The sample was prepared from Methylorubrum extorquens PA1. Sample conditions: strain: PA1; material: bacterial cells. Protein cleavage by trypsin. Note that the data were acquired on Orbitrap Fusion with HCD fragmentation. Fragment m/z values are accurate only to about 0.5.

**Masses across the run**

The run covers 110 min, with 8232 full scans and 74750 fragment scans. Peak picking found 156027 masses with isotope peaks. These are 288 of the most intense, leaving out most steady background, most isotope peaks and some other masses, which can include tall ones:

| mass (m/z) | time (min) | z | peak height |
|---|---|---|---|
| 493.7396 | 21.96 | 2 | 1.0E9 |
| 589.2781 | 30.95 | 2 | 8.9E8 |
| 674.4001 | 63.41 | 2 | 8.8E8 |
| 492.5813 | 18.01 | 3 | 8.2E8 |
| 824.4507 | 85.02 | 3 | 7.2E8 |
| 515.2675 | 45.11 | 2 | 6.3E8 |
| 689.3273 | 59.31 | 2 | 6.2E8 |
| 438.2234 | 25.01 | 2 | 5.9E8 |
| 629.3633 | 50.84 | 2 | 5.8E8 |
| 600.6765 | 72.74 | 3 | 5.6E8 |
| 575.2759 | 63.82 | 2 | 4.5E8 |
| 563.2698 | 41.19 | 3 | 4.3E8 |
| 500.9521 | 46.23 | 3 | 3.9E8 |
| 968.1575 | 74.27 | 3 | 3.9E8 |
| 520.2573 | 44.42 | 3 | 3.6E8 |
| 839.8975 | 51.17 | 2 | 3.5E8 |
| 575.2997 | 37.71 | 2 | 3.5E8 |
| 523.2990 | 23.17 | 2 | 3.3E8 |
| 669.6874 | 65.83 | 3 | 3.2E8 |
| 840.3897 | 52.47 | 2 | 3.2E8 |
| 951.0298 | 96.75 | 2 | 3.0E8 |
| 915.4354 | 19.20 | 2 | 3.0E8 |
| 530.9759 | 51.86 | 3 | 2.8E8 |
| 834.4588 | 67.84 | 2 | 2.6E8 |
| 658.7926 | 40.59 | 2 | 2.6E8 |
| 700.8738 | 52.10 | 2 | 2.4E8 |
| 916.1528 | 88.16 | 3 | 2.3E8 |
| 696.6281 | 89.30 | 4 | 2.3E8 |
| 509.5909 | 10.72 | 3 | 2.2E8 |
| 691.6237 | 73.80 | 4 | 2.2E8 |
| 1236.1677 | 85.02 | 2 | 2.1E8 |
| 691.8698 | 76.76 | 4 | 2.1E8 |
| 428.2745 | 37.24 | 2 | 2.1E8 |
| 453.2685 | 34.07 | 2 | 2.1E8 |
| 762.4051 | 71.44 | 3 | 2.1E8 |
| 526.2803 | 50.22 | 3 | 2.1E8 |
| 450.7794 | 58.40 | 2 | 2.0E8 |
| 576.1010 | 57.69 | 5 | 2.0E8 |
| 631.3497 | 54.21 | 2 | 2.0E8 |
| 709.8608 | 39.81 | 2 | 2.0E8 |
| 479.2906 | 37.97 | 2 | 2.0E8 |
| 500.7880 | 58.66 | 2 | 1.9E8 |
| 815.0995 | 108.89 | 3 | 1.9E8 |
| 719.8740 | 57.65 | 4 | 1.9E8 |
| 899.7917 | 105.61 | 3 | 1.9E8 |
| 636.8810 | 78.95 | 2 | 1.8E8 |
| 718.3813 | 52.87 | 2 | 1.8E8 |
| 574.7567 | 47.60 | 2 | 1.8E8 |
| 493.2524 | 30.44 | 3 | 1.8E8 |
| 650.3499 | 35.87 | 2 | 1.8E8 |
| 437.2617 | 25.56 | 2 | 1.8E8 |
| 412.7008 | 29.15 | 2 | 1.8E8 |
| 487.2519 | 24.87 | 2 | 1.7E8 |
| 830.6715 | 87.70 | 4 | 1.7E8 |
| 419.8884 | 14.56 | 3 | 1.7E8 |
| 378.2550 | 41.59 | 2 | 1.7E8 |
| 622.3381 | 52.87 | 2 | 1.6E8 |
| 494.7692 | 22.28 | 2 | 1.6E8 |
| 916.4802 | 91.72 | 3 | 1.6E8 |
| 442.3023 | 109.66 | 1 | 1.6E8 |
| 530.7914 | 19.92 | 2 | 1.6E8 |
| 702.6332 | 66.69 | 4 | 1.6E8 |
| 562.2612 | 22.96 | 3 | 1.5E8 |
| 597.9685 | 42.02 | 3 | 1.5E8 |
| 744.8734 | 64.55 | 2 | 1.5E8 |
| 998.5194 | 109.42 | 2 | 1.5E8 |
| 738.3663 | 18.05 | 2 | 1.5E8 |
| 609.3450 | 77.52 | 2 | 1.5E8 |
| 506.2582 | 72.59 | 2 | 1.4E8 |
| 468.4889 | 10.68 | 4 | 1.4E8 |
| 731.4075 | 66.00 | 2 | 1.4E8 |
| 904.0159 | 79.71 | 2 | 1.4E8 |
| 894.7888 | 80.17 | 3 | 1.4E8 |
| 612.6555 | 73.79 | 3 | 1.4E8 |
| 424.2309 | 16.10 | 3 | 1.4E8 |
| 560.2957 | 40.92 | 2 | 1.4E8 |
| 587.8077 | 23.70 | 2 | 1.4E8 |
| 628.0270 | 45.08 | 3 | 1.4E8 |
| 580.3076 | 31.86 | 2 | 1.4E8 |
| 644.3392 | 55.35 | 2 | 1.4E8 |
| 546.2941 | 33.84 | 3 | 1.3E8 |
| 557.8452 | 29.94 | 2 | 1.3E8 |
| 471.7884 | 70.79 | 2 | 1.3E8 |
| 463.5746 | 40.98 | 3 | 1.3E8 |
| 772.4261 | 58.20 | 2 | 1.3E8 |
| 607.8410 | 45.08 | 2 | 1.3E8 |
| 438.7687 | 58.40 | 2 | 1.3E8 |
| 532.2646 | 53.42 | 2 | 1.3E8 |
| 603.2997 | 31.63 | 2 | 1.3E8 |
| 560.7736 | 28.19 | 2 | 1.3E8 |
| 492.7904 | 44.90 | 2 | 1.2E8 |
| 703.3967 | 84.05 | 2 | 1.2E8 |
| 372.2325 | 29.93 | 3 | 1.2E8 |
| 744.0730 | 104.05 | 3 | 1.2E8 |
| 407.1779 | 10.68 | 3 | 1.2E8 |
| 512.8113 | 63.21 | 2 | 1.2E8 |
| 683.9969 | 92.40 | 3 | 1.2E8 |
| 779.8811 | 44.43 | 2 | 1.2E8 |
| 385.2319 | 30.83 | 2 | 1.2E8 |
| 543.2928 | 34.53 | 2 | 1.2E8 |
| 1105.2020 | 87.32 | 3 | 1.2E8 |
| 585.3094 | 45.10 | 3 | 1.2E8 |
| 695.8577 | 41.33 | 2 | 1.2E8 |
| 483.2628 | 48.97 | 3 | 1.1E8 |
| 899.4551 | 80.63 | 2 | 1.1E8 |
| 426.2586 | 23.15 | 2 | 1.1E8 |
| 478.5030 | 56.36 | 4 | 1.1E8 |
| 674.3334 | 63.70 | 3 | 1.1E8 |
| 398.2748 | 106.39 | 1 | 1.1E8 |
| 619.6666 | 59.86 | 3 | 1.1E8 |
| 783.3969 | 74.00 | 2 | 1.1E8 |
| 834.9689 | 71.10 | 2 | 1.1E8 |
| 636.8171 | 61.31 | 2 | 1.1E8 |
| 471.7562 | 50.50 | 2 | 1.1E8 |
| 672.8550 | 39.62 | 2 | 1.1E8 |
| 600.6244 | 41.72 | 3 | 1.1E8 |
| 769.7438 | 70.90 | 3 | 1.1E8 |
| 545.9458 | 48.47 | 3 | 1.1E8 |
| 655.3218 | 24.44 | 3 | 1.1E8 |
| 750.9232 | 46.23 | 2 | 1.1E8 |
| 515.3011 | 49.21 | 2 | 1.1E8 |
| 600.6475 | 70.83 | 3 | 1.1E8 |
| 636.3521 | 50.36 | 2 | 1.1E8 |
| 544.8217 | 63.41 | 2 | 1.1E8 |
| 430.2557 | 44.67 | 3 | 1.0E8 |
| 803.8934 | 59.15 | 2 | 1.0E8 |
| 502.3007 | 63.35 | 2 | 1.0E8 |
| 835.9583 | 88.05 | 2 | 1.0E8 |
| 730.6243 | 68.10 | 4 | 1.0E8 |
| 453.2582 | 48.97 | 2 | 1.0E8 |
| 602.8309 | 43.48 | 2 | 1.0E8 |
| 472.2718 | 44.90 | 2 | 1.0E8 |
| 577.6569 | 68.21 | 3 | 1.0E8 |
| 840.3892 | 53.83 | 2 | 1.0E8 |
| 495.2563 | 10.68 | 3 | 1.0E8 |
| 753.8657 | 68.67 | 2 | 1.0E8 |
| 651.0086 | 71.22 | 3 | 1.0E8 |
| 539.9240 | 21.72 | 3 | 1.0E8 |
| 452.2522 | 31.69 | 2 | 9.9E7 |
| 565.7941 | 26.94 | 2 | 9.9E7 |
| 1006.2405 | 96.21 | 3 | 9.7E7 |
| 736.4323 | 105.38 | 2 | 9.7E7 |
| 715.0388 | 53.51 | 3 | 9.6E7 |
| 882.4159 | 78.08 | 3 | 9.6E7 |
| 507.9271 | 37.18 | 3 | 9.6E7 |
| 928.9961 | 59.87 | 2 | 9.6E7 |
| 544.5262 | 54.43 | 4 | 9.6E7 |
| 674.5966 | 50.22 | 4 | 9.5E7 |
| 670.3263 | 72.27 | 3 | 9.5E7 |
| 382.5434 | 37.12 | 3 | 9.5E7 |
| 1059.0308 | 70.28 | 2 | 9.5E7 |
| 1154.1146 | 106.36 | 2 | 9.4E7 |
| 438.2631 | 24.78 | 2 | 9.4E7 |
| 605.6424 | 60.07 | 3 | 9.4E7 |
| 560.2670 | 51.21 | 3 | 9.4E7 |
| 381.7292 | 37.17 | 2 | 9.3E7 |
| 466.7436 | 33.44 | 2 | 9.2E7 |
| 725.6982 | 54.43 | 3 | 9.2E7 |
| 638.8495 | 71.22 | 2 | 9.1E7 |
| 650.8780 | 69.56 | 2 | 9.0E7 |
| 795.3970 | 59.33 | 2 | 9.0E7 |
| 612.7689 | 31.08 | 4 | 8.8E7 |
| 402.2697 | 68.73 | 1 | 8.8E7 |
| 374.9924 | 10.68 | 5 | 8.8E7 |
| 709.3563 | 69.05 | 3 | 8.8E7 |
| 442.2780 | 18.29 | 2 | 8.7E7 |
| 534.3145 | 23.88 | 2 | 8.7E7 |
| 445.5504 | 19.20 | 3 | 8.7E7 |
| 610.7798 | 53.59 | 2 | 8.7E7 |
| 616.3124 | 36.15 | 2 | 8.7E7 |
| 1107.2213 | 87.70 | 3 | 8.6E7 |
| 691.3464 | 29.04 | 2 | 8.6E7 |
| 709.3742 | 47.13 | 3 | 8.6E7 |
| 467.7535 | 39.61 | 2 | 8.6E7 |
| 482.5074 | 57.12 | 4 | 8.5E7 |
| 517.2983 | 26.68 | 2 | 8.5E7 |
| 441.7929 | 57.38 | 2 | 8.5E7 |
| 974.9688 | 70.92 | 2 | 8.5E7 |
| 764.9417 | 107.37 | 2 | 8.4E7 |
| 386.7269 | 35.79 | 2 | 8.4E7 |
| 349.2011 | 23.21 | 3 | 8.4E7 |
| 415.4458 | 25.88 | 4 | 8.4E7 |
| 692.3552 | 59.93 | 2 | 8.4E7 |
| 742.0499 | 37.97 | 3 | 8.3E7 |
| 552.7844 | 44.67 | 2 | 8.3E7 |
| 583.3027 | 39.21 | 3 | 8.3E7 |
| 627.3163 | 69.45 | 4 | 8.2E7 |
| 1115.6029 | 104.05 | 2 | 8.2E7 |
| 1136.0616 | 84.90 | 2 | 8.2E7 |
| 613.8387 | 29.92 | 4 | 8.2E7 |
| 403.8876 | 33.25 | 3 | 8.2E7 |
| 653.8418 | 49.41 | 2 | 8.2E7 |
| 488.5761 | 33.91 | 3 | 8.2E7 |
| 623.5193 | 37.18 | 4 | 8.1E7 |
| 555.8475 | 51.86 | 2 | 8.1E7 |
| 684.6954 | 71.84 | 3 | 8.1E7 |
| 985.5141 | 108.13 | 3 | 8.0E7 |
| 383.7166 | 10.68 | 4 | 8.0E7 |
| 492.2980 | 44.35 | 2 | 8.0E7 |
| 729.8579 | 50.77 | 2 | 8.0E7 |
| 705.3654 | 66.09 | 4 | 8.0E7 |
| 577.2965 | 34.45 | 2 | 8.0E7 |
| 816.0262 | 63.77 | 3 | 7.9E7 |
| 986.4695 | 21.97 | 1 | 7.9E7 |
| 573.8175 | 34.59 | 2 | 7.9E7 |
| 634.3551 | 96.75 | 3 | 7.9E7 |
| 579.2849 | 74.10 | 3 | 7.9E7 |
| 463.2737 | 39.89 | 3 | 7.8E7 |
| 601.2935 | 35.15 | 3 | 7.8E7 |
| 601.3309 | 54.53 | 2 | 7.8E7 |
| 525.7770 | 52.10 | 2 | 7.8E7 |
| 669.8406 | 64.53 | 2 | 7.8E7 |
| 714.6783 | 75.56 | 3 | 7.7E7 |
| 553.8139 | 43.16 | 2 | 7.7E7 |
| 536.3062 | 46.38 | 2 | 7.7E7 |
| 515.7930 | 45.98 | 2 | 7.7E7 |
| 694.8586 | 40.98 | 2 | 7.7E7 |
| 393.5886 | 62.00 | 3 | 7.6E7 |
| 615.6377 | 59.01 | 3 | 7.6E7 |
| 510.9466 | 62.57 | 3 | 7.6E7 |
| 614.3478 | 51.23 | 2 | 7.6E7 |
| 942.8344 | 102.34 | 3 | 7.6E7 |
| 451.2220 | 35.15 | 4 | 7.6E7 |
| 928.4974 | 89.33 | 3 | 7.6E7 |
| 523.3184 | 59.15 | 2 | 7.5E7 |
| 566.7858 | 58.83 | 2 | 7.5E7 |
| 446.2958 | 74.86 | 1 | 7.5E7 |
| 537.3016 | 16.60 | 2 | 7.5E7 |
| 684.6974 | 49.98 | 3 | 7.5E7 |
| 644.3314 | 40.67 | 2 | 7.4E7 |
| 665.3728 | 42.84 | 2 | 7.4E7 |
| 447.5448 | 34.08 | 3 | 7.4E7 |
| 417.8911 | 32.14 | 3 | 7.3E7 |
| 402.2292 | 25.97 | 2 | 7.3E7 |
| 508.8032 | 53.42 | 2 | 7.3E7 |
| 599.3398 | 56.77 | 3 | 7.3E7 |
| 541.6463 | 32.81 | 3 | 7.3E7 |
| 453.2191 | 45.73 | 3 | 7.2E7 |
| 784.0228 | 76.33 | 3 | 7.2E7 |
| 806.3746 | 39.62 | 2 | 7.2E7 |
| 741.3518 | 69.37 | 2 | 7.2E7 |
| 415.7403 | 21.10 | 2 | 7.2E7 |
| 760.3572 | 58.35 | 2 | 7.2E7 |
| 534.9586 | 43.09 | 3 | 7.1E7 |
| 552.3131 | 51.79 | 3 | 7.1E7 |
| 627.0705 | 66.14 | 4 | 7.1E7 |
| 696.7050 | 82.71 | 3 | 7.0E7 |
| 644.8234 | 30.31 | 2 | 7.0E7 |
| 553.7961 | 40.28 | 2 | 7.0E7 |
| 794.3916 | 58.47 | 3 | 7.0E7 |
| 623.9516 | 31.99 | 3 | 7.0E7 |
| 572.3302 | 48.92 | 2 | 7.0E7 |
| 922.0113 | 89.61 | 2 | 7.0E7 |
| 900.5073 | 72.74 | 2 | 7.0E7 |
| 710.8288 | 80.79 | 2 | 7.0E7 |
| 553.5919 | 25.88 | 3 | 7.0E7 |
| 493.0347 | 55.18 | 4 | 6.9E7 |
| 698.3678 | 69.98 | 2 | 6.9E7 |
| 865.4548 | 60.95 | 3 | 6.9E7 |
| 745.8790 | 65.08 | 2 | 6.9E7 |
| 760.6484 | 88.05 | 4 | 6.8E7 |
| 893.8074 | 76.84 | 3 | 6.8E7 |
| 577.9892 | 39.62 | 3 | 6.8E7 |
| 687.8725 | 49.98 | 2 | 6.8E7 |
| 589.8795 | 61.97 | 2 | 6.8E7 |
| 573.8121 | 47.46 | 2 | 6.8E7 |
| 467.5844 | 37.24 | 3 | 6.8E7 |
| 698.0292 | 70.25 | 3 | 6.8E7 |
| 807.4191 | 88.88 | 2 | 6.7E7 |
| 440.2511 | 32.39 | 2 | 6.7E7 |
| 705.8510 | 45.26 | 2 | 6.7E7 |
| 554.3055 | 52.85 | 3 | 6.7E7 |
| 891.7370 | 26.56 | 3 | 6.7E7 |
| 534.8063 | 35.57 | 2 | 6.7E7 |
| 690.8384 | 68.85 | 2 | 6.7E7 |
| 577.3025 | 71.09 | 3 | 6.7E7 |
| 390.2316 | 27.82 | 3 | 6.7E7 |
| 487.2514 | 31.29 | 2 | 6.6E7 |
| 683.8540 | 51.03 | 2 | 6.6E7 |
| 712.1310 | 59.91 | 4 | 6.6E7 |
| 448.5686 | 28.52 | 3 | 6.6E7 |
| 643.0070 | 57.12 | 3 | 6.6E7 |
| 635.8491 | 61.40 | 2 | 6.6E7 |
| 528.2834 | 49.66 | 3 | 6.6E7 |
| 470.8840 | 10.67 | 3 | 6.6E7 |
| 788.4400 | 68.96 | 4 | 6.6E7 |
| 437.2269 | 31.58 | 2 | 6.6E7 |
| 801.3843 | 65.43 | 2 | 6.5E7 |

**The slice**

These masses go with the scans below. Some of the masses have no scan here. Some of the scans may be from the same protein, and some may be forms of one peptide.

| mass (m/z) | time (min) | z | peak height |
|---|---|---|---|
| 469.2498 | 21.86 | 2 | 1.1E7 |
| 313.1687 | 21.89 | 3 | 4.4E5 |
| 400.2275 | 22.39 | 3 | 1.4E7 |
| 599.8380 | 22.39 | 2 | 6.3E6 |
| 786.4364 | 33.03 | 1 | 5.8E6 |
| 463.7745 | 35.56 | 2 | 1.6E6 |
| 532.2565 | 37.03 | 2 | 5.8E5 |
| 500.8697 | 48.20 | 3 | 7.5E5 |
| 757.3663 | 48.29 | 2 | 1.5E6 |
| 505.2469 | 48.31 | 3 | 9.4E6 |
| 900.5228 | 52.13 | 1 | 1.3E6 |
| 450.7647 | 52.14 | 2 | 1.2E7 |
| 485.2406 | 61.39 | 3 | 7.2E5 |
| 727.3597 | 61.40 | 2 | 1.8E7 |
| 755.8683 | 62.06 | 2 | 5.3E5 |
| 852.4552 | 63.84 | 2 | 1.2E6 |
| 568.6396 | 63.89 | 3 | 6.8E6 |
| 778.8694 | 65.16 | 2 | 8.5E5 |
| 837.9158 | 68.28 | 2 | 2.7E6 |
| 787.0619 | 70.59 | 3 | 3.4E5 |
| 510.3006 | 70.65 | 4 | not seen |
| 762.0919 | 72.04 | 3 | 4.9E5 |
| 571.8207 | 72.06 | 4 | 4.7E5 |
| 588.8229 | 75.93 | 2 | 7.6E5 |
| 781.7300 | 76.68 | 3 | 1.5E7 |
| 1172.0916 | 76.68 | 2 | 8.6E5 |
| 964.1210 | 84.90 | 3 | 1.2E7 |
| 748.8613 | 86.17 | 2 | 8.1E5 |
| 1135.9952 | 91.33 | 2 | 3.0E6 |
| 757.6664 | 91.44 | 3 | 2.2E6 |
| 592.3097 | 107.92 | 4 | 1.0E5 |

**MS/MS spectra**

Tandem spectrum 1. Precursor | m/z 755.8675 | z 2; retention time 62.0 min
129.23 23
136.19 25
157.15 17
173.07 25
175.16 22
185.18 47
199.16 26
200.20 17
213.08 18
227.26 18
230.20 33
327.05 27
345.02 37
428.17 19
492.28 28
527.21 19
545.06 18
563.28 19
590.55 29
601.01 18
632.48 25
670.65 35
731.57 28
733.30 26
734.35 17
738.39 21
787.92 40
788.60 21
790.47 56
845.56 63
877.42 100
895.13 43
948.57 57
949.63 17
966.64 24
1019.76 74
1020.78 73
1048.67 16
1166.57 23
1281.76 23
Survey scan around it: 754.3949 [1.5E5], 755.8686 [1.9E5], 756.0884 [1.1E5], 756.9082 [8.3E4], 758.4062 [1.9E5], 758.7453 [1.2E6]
First choice: [+57.0215]-ATDFAASGTGLWTR
Estimated probability: 80%
From: CoA ester lyase (BK022_25435, A0A1S1NV59, Methylorubrum extorquens), if the peptide is right
Matched peaks:
b1	129.23
y1-H2O	157.15
y1	175.16
b2	230.20
b3-H2O	327.05
b3	345.02
b4	492.28
b5	563.28
y5	632.48
y6	733.30
y7	790.47
y8	877.42
y9	948.57
y9 13C	949.63
y10	1019.76
y11	1166.57
y12	1281.76

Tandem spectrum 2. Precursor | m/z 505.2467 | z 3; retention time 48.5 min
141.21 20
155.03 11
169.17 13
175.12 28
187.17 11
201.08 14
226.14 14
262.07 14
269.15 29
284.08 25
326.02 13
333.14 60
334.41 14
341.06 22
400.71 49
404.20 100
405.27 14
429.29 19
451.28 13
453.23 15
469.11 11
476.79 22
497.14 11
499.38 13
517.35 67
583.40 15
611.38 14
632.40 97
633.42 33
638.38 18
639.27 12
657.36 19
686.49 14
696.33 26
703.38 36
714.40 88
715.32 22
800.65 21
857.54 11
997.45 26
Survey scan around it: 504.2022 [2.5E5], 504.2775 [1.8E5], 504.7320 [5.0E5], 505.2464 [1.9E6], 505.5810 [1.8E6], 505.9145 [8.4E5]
First choice: MHGMSLGPADLAASR
Estimated probability: 99%
From: CoA ester lyase (BK022_25435, A0A1S1NV59, Methylorubrum extorquens)
Matched peaks:
y1	175.12
y2	262.07
b2	269.15
b3	326.02
y3	333.14
y8^2	400.71
y4	404.20
y4 13C	405.27
y9^2	429.29
y10-H2O^2	476.79
y5	517.35
y6	632.40
y6 13C	633.42
b6	657.36
b7-H2O	696.33
y7	703.38
b7	714.40
b7 13C	715.32
y9	857.54
b10	997.45

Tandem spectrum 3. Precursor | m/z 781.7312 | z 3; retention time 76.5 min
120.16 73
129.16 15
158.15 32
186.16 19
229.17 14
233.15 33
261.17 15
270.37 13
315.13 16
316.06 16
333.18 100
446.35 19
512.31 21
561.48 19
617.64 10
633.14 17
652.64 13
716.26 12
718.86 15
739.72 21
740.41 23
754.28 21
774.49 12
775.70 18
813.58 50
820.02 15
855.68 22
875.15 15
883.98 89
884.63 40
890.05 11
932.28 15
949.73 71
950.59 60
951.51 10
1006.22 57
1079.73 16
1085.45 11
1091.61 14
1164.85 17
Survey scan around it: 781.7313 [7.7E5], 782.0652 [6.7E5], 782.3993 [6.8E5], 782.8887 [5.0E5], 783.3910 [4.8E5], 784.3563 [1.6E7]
First choice: NAFLMGC[+57.0215]AGAWTLHPSQVALAK
Estimated probability: 99%
From: CoA ester lyase (BK022_25435, A0A1S1NV59, Methylorubrum extorquens)
Matched peaks:
imm(F)	120.16
y1-H2O	129.16
a2	158.15
b2	186.16
b3-H2O or y6^2	315.13
b3	333.18
b4	446.35
y15^2	775.70
y8	813.58
y16^2	855.68
y17-H2O^2	875.15
y17^2	883.98
y18^2	949.73
y9	950.59
y9 13C	951.51
y19^2	1006.22
y20^2	1079.73
y11	1164.85

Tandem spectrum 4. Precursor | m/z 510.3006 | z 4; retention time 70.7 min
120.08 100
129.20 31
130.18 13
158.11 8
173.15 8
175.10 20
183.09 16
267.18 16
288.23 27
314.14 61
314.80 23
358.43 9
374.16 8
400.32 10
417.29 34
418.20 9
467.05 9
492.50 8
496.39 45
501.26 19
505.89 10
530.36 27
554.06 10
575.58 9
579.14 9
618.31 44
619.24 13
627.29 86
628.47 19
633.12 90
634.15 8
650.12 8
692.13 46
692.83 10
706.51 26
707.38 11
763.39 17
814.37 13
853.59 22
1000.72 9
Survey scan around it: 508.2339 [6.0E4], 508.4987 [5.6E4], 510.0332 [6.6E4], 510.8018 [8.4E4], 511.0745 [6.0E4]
First choice: LGLKPGDRVTLGGFPIEIR
Estimated probability: 99%
From: FtsX-like permease family protein (KEC54_12805, A0AAX3WLR3, Methylorubrum extorquens)
Matched peaks:
imm(F)	120.08
y1-NH3	158.11
y1	175.10
y2	288.23
y5^2	314.14
y3-NH3	400.32
y3	417.29
y3 13C	418.20
y9-H2O^2	492.50
y9^2	501.26
precursor-H2O^4	505.89
y4	530.36
y5	627.29
y5 13C	628.47
b13^2	633.12
b14^2	706.51
y15^2 or y7-NH3	814.37

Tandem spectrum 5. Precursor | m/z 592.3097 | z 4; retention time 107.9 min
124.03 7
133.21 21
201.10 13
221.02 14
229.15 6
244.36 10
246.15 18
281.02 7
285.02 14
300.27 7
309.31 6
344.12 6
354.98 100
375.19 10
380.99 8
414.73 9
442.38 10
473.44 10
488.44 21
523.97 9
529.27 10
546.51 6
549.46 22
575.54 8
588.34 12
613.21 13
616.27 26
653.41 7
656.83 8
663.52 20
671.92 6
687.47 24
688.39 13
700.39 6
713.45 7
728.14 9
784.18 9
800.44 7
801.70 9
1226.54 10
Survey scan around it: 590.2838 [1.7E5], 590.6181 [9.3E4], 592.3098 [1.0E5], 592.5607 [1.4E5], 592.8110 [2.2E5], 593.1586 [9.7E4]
First choice: VEGPWDIHYIDQLLAQLEAR
Estimated probability: 99%
From: CoA ester lyase (BK022_25435, A0A1S1NV59, Methylorubrum extorquens)
Matched peaks:
y2^2	124.03
a2	201.10
y2	246.15
y6^2	344.12
y3	375.19
y4	488.44
y13^3	523.97
b9^2	549.46
y5	616.27
b11^2	663.52
y6	687.47
y6 13C	688.39
y18^3	713.45
b13^2	784.18
y7	800.44

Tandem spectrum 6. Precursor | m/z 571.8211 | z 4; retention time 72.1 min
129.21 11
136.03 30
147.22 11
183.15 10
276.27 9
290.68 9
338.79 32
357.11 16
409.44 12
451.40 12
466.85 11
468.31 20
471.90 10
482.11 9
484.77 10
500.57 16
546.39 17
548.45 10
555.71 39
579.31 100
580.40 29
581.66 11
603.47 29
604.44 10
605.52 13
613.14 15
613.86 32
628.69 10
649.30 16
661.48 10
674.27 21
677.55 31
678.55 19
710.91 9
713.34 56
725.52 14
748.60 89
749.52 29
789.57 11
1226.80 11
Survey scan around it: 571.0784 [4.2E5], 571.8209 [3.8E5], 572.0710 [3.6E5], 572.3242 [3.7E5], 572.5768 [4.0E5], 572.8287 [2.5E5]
First choice: RFFQPLAAGAPEPFRELPIK
Estimated probability: 99%
From: CoA ester lyase (BK022_25435, A0A1S1NV59, Methylorubrum extorquens)
Matched peaks:
a1 or y1-H2O	129.21
y1	147.22
a2	276.27
b5^2	338.79
y3	357.11
y10^3	409.44
b3	451.40
y8^2	500.57
b4	579.31
b4 13C	580.40
y11^2	649.30
y12^2	677.55
y13^2	713.34
y14^2	748.60
b6	789.57

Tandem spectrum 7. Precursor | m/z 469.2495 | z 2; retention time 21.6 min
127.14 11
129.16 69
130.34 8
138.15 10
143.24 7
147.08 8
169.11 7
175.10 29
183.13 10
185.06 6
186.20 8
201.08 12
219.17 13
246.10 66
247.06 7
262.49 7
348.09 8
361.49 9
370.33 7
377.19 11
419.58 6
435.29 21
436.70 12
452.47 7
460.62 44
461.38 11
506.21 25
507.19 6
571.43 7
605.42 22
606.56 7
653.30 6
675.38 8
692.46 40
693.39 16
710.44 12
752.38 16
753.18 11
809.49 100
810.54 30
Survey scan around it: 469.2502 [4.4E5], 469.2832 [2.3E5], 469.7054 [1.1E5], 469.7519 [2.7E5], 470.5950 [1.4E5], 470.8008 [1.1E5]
First choice: KGFVEMAR
Estimated probability: 99%
From: CoA ester lyase (BK022_25435, A0A1S1NV59, Methylorubrum extorquens)
Matched peaks:
b2-NH3	169.11
y1	175.10
b2	186.20
y2	246.10
y3	377.19
precursor-H2O^2	460.62
y4	506.21
y4 13C	507.19
y5	605.42
y5 13C	606.56
b6-NH3	675.38
b6	692.46
b6 13C	693.39
y6	752.38
y7	809.49
y7 13C	810.54

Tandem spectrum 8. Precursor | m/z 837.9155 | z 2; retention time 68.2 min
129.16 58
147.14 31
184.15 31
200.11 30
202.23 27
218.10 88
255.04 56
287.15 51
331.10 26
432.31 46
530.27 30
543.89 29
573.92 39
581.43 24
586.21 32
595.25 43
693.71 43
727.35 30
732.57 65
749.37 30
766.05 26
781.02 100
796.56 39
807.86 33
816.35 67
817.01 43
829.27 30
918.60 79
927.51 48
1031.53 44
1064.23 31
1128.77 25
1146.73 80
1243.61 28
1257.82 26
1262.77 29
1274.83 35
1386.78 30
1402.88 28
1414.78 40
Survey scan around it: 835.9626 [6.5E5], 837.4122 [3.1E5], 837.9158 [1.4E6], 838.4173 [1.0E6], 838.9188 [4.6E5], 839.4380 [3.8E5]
First choice: [+43.0058]-ASAQQDLWHYTIAK
Estimated probability: 80%
From: CoA ester lyase (BK022_25435, A0A1S1NV59, Methylorubrum extorquens), if the peptide is right
Matched peaks:
y1-H2O	129.16
y1	147.14
b2-H2O	184.15
y2-H2O	200.11
b2	202.23
y2	218.10
b3-H2O	255.04
y3	331.10
y4	432.31
y9^2	573.92
y5	595.25
y6	732.57
y13^2	781.02
precursor-H2O^2	829.27
y7	918.60
y8	1031.53
y9-H2O	1128.77
y9	1146.73
b10	1243.61
y10-NH3	1257.82
y10	1274.83
y11	1402.88

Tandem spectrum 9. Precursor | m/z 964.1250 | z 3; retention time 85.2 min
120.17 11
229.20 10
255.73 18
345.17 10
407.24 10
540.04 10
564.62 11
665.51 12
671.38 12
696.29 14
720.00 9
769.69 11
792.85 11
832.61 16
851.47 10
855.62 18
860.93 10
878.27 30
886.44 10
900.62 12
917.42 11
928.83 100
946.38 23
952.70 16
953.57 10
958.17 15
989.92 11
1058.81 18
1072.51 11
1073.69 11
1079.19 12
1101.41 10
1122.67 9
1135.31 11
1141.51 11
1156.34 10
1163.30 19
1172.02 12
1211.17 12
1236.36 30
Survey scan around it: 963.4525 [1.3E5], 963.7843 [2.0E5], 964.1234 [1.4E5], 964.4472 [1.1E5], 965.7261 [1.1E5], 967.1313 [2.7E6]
First choice: unidentified

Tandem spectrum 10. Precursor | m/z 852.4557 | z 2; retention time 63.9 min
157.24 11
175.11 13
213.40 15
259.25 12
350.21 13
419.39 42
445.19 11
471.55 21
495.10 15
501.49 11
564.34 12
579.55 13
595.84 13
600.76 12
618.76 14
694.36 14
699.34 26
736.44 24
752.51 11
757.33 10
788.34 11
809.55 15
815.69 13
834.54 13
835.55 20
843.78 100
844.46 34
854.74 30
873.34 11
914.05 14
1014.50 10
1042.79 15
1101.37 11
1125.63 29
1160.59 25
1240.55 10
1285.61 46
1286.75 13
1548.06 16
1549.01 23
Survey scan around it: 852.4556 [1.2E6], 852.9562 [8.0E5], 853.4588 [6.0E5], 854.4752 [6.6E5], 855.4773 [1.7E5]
First choice: RFFQPLAAGAPEPFR
Estimated probability: 90%
From: CoA ester lyase (BK022_25435, A0A1S1NV59, Methylorubrum extorquens)
Matched peaks:
y1-H2O	157.24
y1	175.11
y3	419.39
b9^2	495.10
b4	579.55
y6-NH3	699.34
precursor-H2O^2	843.78
y8	844.46
y11	1125.63
b12	1285.61
b12 13C	1286.75
y14	1548.06

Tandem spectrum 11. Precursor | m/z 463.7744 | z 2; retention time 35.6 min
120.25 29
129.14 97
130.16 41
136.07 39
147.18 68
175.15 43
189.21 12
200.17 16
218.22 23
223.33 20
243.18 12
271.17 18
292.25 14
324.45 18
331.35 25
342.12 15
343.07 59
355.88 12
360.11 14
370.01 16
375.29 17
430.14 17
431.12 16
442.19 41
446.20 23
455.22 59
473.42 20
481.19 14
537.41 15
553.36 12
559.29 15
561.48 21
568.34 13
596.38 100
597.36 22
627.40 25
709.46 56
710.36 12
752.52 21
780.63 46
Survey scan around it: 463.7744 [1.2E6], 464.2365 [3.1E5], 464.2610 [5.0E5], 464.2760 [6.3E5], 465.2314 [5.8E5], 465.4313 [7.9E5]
First choice: [+43.0058]-ARVPELAK
Estimated probability: 70%
From: CoA ester lyase (BK022_25435, A0A1S1NV59, Methylorubrum extorquens), if the peptide is right
Matched peaks:
y1-H2O	129.14
y1	147.18
y2-H2O	200.17
y2	218.22
a2	243.18
b2	271.17
y3	331.35
precursor-H2O^2	455.22
a5	568.34
b5	596.38
b5 13C	597.36
b6	709.46
b6 13C	710.36
a7	752.52
b7	780.63

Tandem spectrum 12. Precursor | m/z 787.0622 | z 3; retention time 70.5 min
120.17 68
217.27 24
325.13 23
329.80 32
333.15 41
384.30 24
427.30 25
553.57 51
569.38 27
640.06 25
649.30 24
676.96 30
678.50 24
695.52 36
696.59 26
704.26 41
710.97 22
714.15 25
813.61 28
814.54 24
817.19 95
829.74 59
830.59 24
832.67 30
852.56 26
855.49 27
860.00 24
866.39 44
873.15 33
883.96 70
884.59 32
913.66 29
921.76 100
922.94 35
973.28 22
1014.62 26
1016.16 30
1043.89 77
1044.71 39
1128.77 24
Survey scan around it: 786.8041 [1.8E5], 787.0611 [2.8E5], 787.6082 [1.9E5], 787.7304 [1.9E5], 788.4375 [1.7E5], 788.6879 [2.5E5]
Compared with scan 3, the neutral mass is about 15.99 Da heavier. Recurring here: scan 3's b3, y16^2 and y17^2.
First choice: NAFLM[+15.9949]GC[+57.0215]AGAWTLHPSQVALAK
Estimated probability: 90%
From: CoA ester lyase (BK022_25435, A0A1S1NV59, Methylorubrum extorquens)
Matched peaks:
imm(F)	120.17
b3	333.15
y4-H2O	384.30
b12-H2O^2	640.06
y8 or b15-H2O^2	813.61
y16^2	855.49
b16^2	866.39
y17^2	883.96

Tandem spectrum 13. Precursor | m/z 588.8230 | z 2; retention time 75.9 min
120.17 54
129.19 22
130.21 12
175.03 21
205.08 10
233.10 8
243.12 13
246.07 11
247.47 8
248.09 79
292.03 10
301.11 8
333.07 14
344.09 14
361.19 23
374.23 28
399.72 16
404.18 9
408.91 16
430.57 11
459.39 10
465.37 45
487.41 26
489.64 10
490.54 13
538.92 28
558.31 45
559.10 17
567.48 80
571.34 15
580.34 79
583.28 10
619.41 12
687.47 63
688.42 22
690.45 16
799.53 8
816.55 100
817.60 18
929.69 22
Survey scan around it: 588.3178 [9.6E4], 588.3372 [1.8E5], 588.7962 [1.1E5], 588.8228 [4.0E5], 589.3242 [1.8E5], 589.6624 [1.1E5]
First choice: M[+15.9949]VNELSLKAR
Estimated probability: 99%
From: Capsule biosynthesis protein (KEC54_04065, A0AAX3WL75, Methylorubrum extorquens)
Matched peaks:
a1	120.17
y1	175.03
y2	246.07
b3-NH3	344.09
b3	361.19
y3	374.23
y7^2	408.91
y4	487.41
y6	687.47
y6 13C	688.42
b6	690.45
y7-NH3	799.53
y7	816.55
y7 13C	817.60

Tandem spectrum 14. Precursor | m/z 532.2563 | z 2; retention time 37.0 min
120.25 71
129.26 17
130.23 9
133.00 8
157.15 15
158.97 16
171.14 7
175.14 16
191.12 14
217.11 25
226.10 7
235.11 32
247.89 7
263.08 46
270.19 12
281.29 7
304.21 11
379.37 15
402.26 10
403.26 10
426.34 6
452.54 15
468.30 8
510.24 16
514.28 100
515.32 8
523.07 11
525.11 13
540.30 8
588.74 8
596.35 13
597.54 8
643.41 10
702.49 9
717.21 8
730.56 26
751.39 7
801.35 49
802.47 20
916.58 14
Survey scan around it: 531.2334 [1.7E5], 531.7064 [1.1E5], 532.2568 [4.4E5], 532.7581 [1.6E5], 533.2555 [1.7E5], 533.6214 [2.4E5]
First choice: FDASEPIER
Estimated probability: 99%
From: Capsule biosynthesis protein (KEC54_04065, A0AAX3WL75, Methylorubrum extorquens)
Matched peaks:
y1-H2O	157.15
y1	175.14
a2	235.11
b2	263.08
y2	304.21
y4	514.28
y4 13C	515.32
y5	643.41
y7	801.35
y7 13C	802.47
y8	916.58

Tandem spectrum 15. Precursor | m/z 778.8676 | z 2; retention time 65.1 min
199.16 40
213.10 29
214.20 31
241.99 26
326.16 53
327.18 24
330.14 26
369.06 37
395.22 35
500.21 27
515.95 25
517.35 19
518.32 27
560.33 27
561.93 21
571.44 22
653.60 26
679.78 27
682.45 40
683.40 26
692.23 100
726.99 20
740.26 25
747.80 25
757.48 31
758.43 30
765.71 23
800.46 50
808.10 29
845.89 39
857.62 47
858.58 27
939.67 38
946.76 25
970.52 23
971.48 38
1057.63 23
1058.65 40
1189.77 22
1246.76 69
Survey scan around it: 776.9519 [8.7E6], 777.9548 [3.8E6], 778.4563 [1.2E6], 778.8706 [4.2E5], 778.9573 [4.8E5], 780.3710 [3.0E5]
Relative to scan 2, the neutral mass is about 43.00 Da heavier. Recurring here: that scan's y5 and y9. Shifted by that mass: that scan's b3 to 369.06, b7 to 757.48.
First choice: [+43.0058]-MHGMSLGPADLAASR
Estimated probability: 85%
From: CoA ester lyase (BK022_25435, A0A1S1NV59, Methylorubrum extorquens)
Matched peaks:
b3	369.06
b4	500.21
y5	517.35
b6-H2O	682.45
y14^2 or b14^2	692.23
b7	757.48
y8	800.46
y9	857.62
y9 13C	858.58
y10	970.52
y11	1057.63

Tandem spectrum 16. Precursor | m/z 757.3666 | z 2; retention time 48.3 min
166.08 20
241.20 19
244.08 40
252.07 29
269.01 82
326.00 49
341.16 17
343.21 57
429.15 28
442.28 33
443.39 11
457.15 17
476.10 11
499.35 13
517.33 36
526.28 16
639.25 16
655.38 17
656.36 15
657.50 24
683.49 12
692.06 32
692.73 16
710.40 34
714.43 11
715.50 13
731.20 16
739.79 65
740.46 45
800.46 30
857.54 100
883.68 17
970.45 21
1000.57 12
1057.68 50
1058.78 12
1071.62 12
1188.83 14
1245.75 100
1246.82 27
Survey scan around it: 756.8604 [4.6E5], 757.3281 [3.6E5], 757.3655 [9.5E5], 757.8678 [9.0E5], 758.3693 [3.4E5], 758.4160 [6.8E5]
The same neutral mass as scan 2, at another charge and at about the same time. The peaks in common include that scan's b2, b3, b6, b7, y5 and y9.
First choice: MHGMSLGPADLAASR
Estimated probability: 99%
From: CoA ester lyase (BK022_25435, A0A1S1NV59, Methylorubrum extorquens)
Matched peaks:
a2	241.20
b2	269.01
b3	326.00
a4 or y9^2	429.15
b4	457.15
y5-H2O or b10^2	499.35
y5	517.33
b5-H2O	526.28
b6-H2O	639.25
b6	657.50
y14^2	692.06
b7	714.43
y8	800.46
y9	857.54
y10	970.45
y11	1057.68
y11 13C	1058.78
y12	1188.83
y13	1245.75
y13 13C	1246.82

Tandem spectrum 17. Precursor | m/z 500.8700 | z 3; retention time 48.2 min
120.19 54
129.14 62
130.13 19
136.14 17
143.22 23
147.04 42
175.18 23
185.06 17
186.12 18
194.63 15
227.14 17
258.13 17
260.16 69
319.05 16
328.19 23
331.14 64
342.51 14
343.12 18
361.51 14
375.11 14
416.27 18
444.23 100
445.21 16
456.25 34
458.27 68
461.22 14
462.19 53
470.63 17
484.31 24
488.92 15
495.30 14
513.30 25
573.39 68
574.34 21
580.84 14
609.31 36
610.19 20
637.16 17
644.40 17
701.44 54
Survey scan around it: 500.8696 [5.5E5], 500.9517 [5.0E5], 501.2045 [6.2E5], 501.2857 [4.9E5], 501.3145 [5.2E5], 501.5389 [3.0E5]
First choice: unassigned

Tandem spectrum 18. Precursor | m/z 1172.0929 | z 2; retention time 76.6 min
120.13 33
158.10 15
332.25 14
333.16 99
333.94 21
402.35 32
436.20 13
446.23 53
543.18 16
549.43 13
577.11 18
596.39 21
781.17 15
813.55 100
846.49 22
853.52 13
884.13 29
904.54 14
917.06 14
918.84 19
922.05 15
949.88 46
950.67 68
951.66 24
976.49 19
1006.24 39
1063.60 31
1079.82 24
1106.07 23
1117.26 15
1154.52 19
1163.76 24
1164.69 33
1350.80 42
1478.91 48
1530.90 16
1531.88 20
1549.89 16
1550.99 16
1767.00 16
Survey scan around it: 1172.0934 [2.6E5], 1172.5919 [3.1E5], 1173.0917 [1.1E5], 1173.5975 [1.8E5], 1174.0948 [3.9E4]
Same neutral mass as scan 3, in a different charge state and at about the same time. Recurring here: scan 3's b4, y8, y9, y11, y17^2, y18^2, y19^2 and y20^2.
First choice: NAFLMGC[+57.0215]AGAWTLHPSQVALAK
Estimated probability: 99%
From: CoA ester lyase (BK022_25435, A0A1S1NV59, Methylorubrum extorquens)
Matched peaks:
imm(F)	120.13
a2	158.10
b3	333.16
y4	402.35
b4	446.23
a5	549.43
b5	577.11
y8	813.55
y16-H2O^2	846.49
y17^2	884.13
b9-H2O	904.54
b17^2	922.05
y18^2	949.88
y9	950.67
y9 13C	951.66
b10-NH3	976.49
y19^2	1006.24
y10	1063.60
y20^2	1079.82
y21-H2O^2	1106.07
y11	1164.69
y12	1350.80
y14	1478.91
b14	1530.90
y15-H2O	1531.88
y15	1549.89
y15 13C	1550.99
y17	1767.00

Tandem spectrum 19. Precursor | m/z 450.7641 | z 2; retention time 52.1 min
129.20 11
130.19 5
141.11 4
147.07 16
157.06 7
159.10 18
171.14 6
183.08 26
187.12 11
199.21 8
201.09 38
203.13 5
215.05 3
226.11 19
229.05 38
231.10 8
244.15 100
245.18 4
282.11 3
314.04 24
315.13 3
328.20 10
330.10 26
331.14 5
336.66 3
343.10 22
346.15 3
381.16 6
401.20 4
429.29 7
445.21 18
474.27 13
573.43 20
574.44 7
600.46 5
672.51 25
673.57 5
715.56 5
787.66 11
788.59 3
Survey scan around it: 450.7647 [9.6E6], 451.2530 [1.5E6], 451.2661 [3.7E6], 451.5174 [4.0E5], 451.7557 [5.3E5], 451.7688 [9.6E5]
First choice: LDVVMVPK
Estimated probability: 99%
From: CoA ester lyase (BK022_25435, A0A1S1NV59, Methylorubrum extorquens)
Matched peaks:
y1-H2O	129.20
y1	147.07
a2	201.09
y2-H2O	226.11
b2	229.05
y2	244.15
b3	328.20
y3	343.10
y4	474.27
y5	573.43
y5 13C	574.44
y6	672.51
y6 13C	673.57
y7	787.66
y7 13C	788.59

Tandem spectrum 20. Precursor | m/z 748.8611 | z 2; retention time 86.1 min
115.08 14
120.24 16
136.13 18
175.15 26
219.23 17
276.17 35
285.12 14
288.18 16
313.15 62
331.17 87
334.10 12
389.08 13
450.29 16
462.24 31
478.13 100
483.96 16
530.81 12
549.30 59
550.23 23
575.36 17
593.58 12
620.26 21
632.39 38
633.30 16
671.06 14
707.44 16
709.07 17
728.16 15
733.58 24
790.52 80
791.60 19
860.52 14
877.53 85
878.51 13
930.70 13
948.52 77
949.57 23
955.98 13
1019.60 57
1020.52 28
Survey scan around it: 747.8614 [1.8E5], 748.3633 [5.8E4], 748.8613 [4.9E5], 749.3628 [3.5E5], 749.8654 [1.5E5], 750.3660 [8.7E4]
First choice: [+43.0058]-ATDFAASGTGLWTR
Estimated probability: 90%
From: CoA ester lyase (BK022_25435, A0A1S1NV59, Methylorubrum extorquens)
Matched peaks:
b1	115.08
imm(F)	120.24
y1	175.15
y2	276.17
b3-H2O	313.15
b3	331.17
a4	450.29
y3	462.24
b4	478.13
b5	549.30
b5 13C	550.23
y4	575.36
b6	620.26
y5	632.39
y5 13C	633.30
b7	707.44
y6	733.58
y7	790.52
y7 13C	791.60
y8-NH3	860.52
y8	877.53
y8 13C	878.51
y9	948.52
y9 13C	949.57
y10	1019.60
y10 13C	1020.52

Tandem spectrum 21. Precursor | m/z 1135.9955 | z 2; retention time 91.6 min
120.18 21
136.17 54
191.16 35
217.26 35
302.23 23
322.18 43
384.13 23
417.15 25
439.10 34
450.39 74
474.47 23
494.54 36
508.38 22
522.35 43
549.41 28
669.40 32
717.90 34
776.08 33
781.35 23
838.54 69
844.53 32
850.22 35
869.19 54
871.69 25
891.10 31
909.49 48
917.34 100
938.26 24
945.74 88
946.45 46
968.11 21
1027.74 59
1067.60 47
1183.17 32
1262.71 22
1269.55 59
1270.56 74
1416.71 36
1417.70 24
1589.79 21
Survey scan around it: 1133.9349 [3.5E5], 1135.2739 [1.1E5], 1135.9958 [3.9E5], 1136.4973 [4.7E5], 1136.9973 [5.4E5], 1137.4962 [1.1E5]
First choice: AFYGPFGDFSDSAAC[+57.0215]EVQFR
Estimated probability: 99%
From: CoA ester lyase (BK022_25435, A0A1S1NV59, Methylorubrum extorquens)
Matched peaks:
imm(F)	120.18
imm(Y)	136.17
a2	191.16
y2	322.18
b4	439.10
y3	450.39
a5	508.38
y4	549.41
y6	838.54
y7	909.49
y16^2	917.34
y17^2	945.74
y9	1067.60
y11	1269.55
y12	1416.71
y12 13C	1417.70

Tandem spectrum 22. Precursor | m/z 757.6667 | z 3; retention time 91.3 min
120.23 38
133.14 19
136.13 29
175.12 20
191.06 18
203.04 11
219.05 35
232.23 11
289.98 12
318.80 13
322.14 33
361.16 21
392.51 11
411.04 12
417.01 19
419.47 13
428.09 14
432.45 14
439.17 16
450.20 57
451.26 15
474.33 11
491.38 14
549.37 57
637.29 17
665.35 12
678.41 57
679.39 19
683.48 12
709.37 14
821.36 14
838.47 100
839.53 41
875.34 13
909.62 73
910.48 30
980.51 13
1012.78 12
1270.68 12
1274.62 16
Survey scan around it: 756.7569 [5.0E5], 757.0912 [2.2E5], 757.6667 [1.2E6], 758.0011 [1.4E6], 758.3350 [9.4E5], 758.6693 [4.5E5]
Same neutral mass as scan 21, at another charge and at about the same time. The peaks in common include that scan's b4, y2, y3, y4, y6 and y7.
First choice: AFYGPFGDFSDSAAC[+57.0215]EVQFR
Estimated probability: 99%
From: CoA ester lyase (BK022_25435, A0A1S1NV59, Methylorubrum extorquens)
Matched peaks:
imm(F)	120.23
imm(Y)	136.13
y1	175.12
a2	191.06
b2	219.05
y2	322.14
b4	439.17
y3	450.20
y3 13C	451.26
y4	549.37
b12-H2O^2	637.29
b6-H2O	665.35
y5	678.41
y5 13C	679.39
b6	683.48
y6-NH3	821.36
y6	838.47
y6 13C	839.53
y7	909.62
y7 13C	910.48
y8	980.51

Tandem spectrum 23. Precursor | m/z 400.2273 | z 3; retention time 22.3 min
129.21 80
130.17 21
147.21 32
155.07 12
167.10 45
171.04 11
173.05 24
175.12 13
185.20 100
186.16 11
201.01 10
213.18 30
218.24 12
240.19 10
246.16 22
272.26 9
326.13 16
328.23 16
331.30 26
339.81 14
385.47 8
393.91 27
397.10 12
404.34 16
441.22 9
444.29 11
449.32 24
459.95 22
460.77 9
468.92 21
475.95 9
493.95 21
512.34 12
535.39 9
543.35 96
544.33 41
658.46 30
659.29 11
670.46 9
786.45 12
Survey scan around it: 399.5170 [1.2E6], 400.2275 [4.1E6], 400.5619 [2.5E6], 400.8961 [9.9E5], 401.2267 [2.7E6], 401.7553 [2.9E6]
First choice: LVAEKDPDLAK
Estimated probability: 99%
From: CoA ester lyase (BK022_25435, A0A1S1NV59, Methylorubrum extorquens)
Matched peaks:
y1-H2O	129.21
y1	147.21
a2	185.20
b2	213.18
y2	218.24
y5^2	272.26
y3	331.30
y7^2	393.91
y9^2	493.95
y5 or y10^2	543.35
y6	658.46
y6 13C	659.29
y7	786.45

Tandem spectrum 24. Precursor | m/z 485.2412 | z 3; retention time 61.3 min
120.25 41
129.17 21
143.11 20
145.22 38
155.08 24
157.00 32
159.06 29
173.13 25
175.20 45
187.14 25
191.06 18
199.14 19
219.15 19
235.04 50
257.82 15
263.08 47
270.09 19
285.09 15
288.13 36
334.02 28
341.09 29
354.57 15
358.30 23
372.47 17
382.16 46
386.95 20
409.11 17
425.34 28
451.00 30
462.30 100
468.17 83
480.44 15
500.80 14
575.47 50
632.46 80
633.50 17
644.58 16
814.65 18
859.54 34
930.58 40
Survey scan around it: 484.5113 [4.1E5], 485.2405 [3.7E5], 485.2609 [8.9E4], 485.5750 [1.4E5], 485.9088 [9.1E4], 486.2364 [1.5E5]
Compared with scan 20, the neutral mass is about 43.01 Da lighter. The peaks in common include that scan's y1, y3, y4 and y5. Shifted by that mass: that scan's b3 to 288.13.
First choice: ATDFAASGTGLWTR
Estimated probability: 90%
From: CoA ester lyase (BK022_25435, A0A1S1NV59, Methylorubrum extorquens)
Matched peaks:
imm(F)	120.25
a2	145.22
b2-H2O	155.08
imm(W)	159.06
b2	173.13
y1	175.20
b3-H2O	270.09
b3	288.13
y7-H2O^2	386.95
y3	462.30
y4	575.47
y5	632.46
y5 13C	633.50

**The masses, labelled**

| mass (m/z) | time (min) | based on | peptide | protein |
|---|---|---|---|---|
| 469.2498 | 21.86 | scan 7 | KGFVEMAR | CoA ester lyase (A0A1S1NV59) |
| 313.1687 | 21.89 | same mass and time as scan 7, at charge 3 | KGFVEMAR | CoA ester lyase (A0A1S1NV59) |
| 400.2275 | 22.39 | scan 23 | LVAEKDPDLAK | CoA ester lyase (A0A1S1NV59) |
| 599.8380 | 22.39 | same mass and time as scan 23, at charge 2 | LVAEKDPDLAK | CoA ester lyase (A0A1S1NV59) |
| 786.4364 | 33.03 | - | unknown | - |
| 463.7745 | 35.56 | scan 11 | [+43.0058]-ARVPELAK (uncertain) | CoA ester lyase (A0A1S1NV59), if the peptide is right |
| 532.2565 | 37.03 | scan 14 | FDASEPIER | Capsule biosynthesis protein (A0AAX3WL75) |
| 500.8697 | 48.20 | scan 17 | unknown | - |
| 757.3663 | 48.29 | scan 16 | MHGMSLGPADLAASR | CoA ester lyase (A0A1S1NV59) |
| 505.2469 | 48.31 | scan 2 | MHGMSLGPADLAASR | CoA ester lyase (A0A1S1NV59) |
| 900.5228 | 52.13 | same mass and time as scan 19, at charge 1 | LDVVMVPK | CoA ester lyase (A0A1S1NV59) |
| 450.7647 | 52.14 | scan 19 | LDVVMVPK | CoA ester lyase (A0A1S1NV59) |
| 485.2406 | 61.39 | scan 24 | ATDFAASGTGLWTR | CoA ester lyase (A0A1S1NV59) |
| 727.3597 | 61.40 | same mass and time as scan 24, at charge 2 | ATDFAASGTGLWTR | CoA ester lyase (A0A1S1NV59) |
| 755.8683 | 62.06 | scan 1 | [+57.0215]-ATDFAASGTGLWTR (uncertain) | CoA ester lyase (A0A1S1NV59), if the peptide is right |
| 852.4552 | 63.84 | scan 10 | RFFQPLAAGAPEPFR | CoA ester lyase (A0A1S1NV59) |
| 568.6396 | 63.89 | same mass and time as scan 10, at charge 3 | RFFQPLAAGAPEPFR | CoA ester lyase (A0A1S1NV59) |
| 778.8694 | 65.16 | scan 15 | [+43.0058]-MHGMSLGPADLAASR | CoA ester lyase (A0A1S1NV59) |
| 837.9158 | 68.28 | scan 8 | [+43.0058]-ASAQQDLWHYTIAK (uncertain) | CoA ester lyase (A0A1S1NV59), if the peptide is right |
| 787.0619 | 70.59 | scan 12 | NAFLM[+15.9949]GC[+57.0215]AGAWTLHPSQVALAK | CoA ester lyase (A0A1S1NV59) |
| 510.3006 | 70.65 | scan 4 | LGLKPGDRVTLGGFPIEIR | FtsX-like permease family protein (A0AAX3WLR3) |
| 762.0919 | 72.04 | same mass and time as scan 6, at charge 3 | RFFQPLAAGAPEPFRELPIK | CoA ester lyase (A0A1S1NV59) |
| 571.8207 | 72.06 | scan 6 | RFFQPLAAGAPEPFRELPIK | CoA ester lyase (A0A1S1NV59) |
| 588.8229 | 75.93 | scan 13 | M[+15.9949]VNELSLKAR | Capsule biosynthesis protein (A0AAX3WL75) |
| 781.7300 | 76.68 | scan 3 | NAFLMGC[+57.0215]AGAWTLHPSQVALAK | CoA ester lyase (A0A1S1NV59) |
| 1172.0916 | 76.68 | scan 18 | NAFLMGC[+57.0215]AGAWTLHPSQVALAK | CoA ester lyase (A0A1S1NV59) |
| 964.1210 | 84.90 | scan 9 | unknown | - |
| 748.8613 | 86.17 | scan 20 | [+43.0058]-ATDFAASGTGLWTR | CoA ester lyase (A0A1S1NV59) |
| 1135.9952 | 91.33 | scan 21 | AFYGPFGDFSDSAAC[+57.0215]EVQFR | CoA ester lyase (A0A1S1NV59) |
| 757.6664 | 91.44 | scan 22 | AFYGPFGDFSDSAAC[+57.0215]EVQFR | CoA ester lyase (A0A1S1NV59) |
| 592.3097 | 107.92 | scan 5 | VEGPWDIHYIDQLLAQLEAR | CoA ester lyase (A0A1S1NV59) |

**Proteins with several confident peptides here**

- Scans 2, 3, 5, 6, 7, 10, 12, 15, 16, 18, 19, 20, 21, 22, 23 and 24: 10 peptides of CoA ester lyase (BK022_25435, A0A1S1NV59, Methylorubrum extorquens). These scans cover residues 6-25, 72-93, 117-144, 176-190, 242-283 and 334-344 of its 349 residues. Scans 1, 8 and 11 may belong here too.
- Scans 13 and 14: 2 peptides of Capsule biosynthesis protein (KEC54_04065, A0AAX3WL75, Methylorubrum extorquens). These scans cover residues 157-165 and 211-220 of its 414 residues.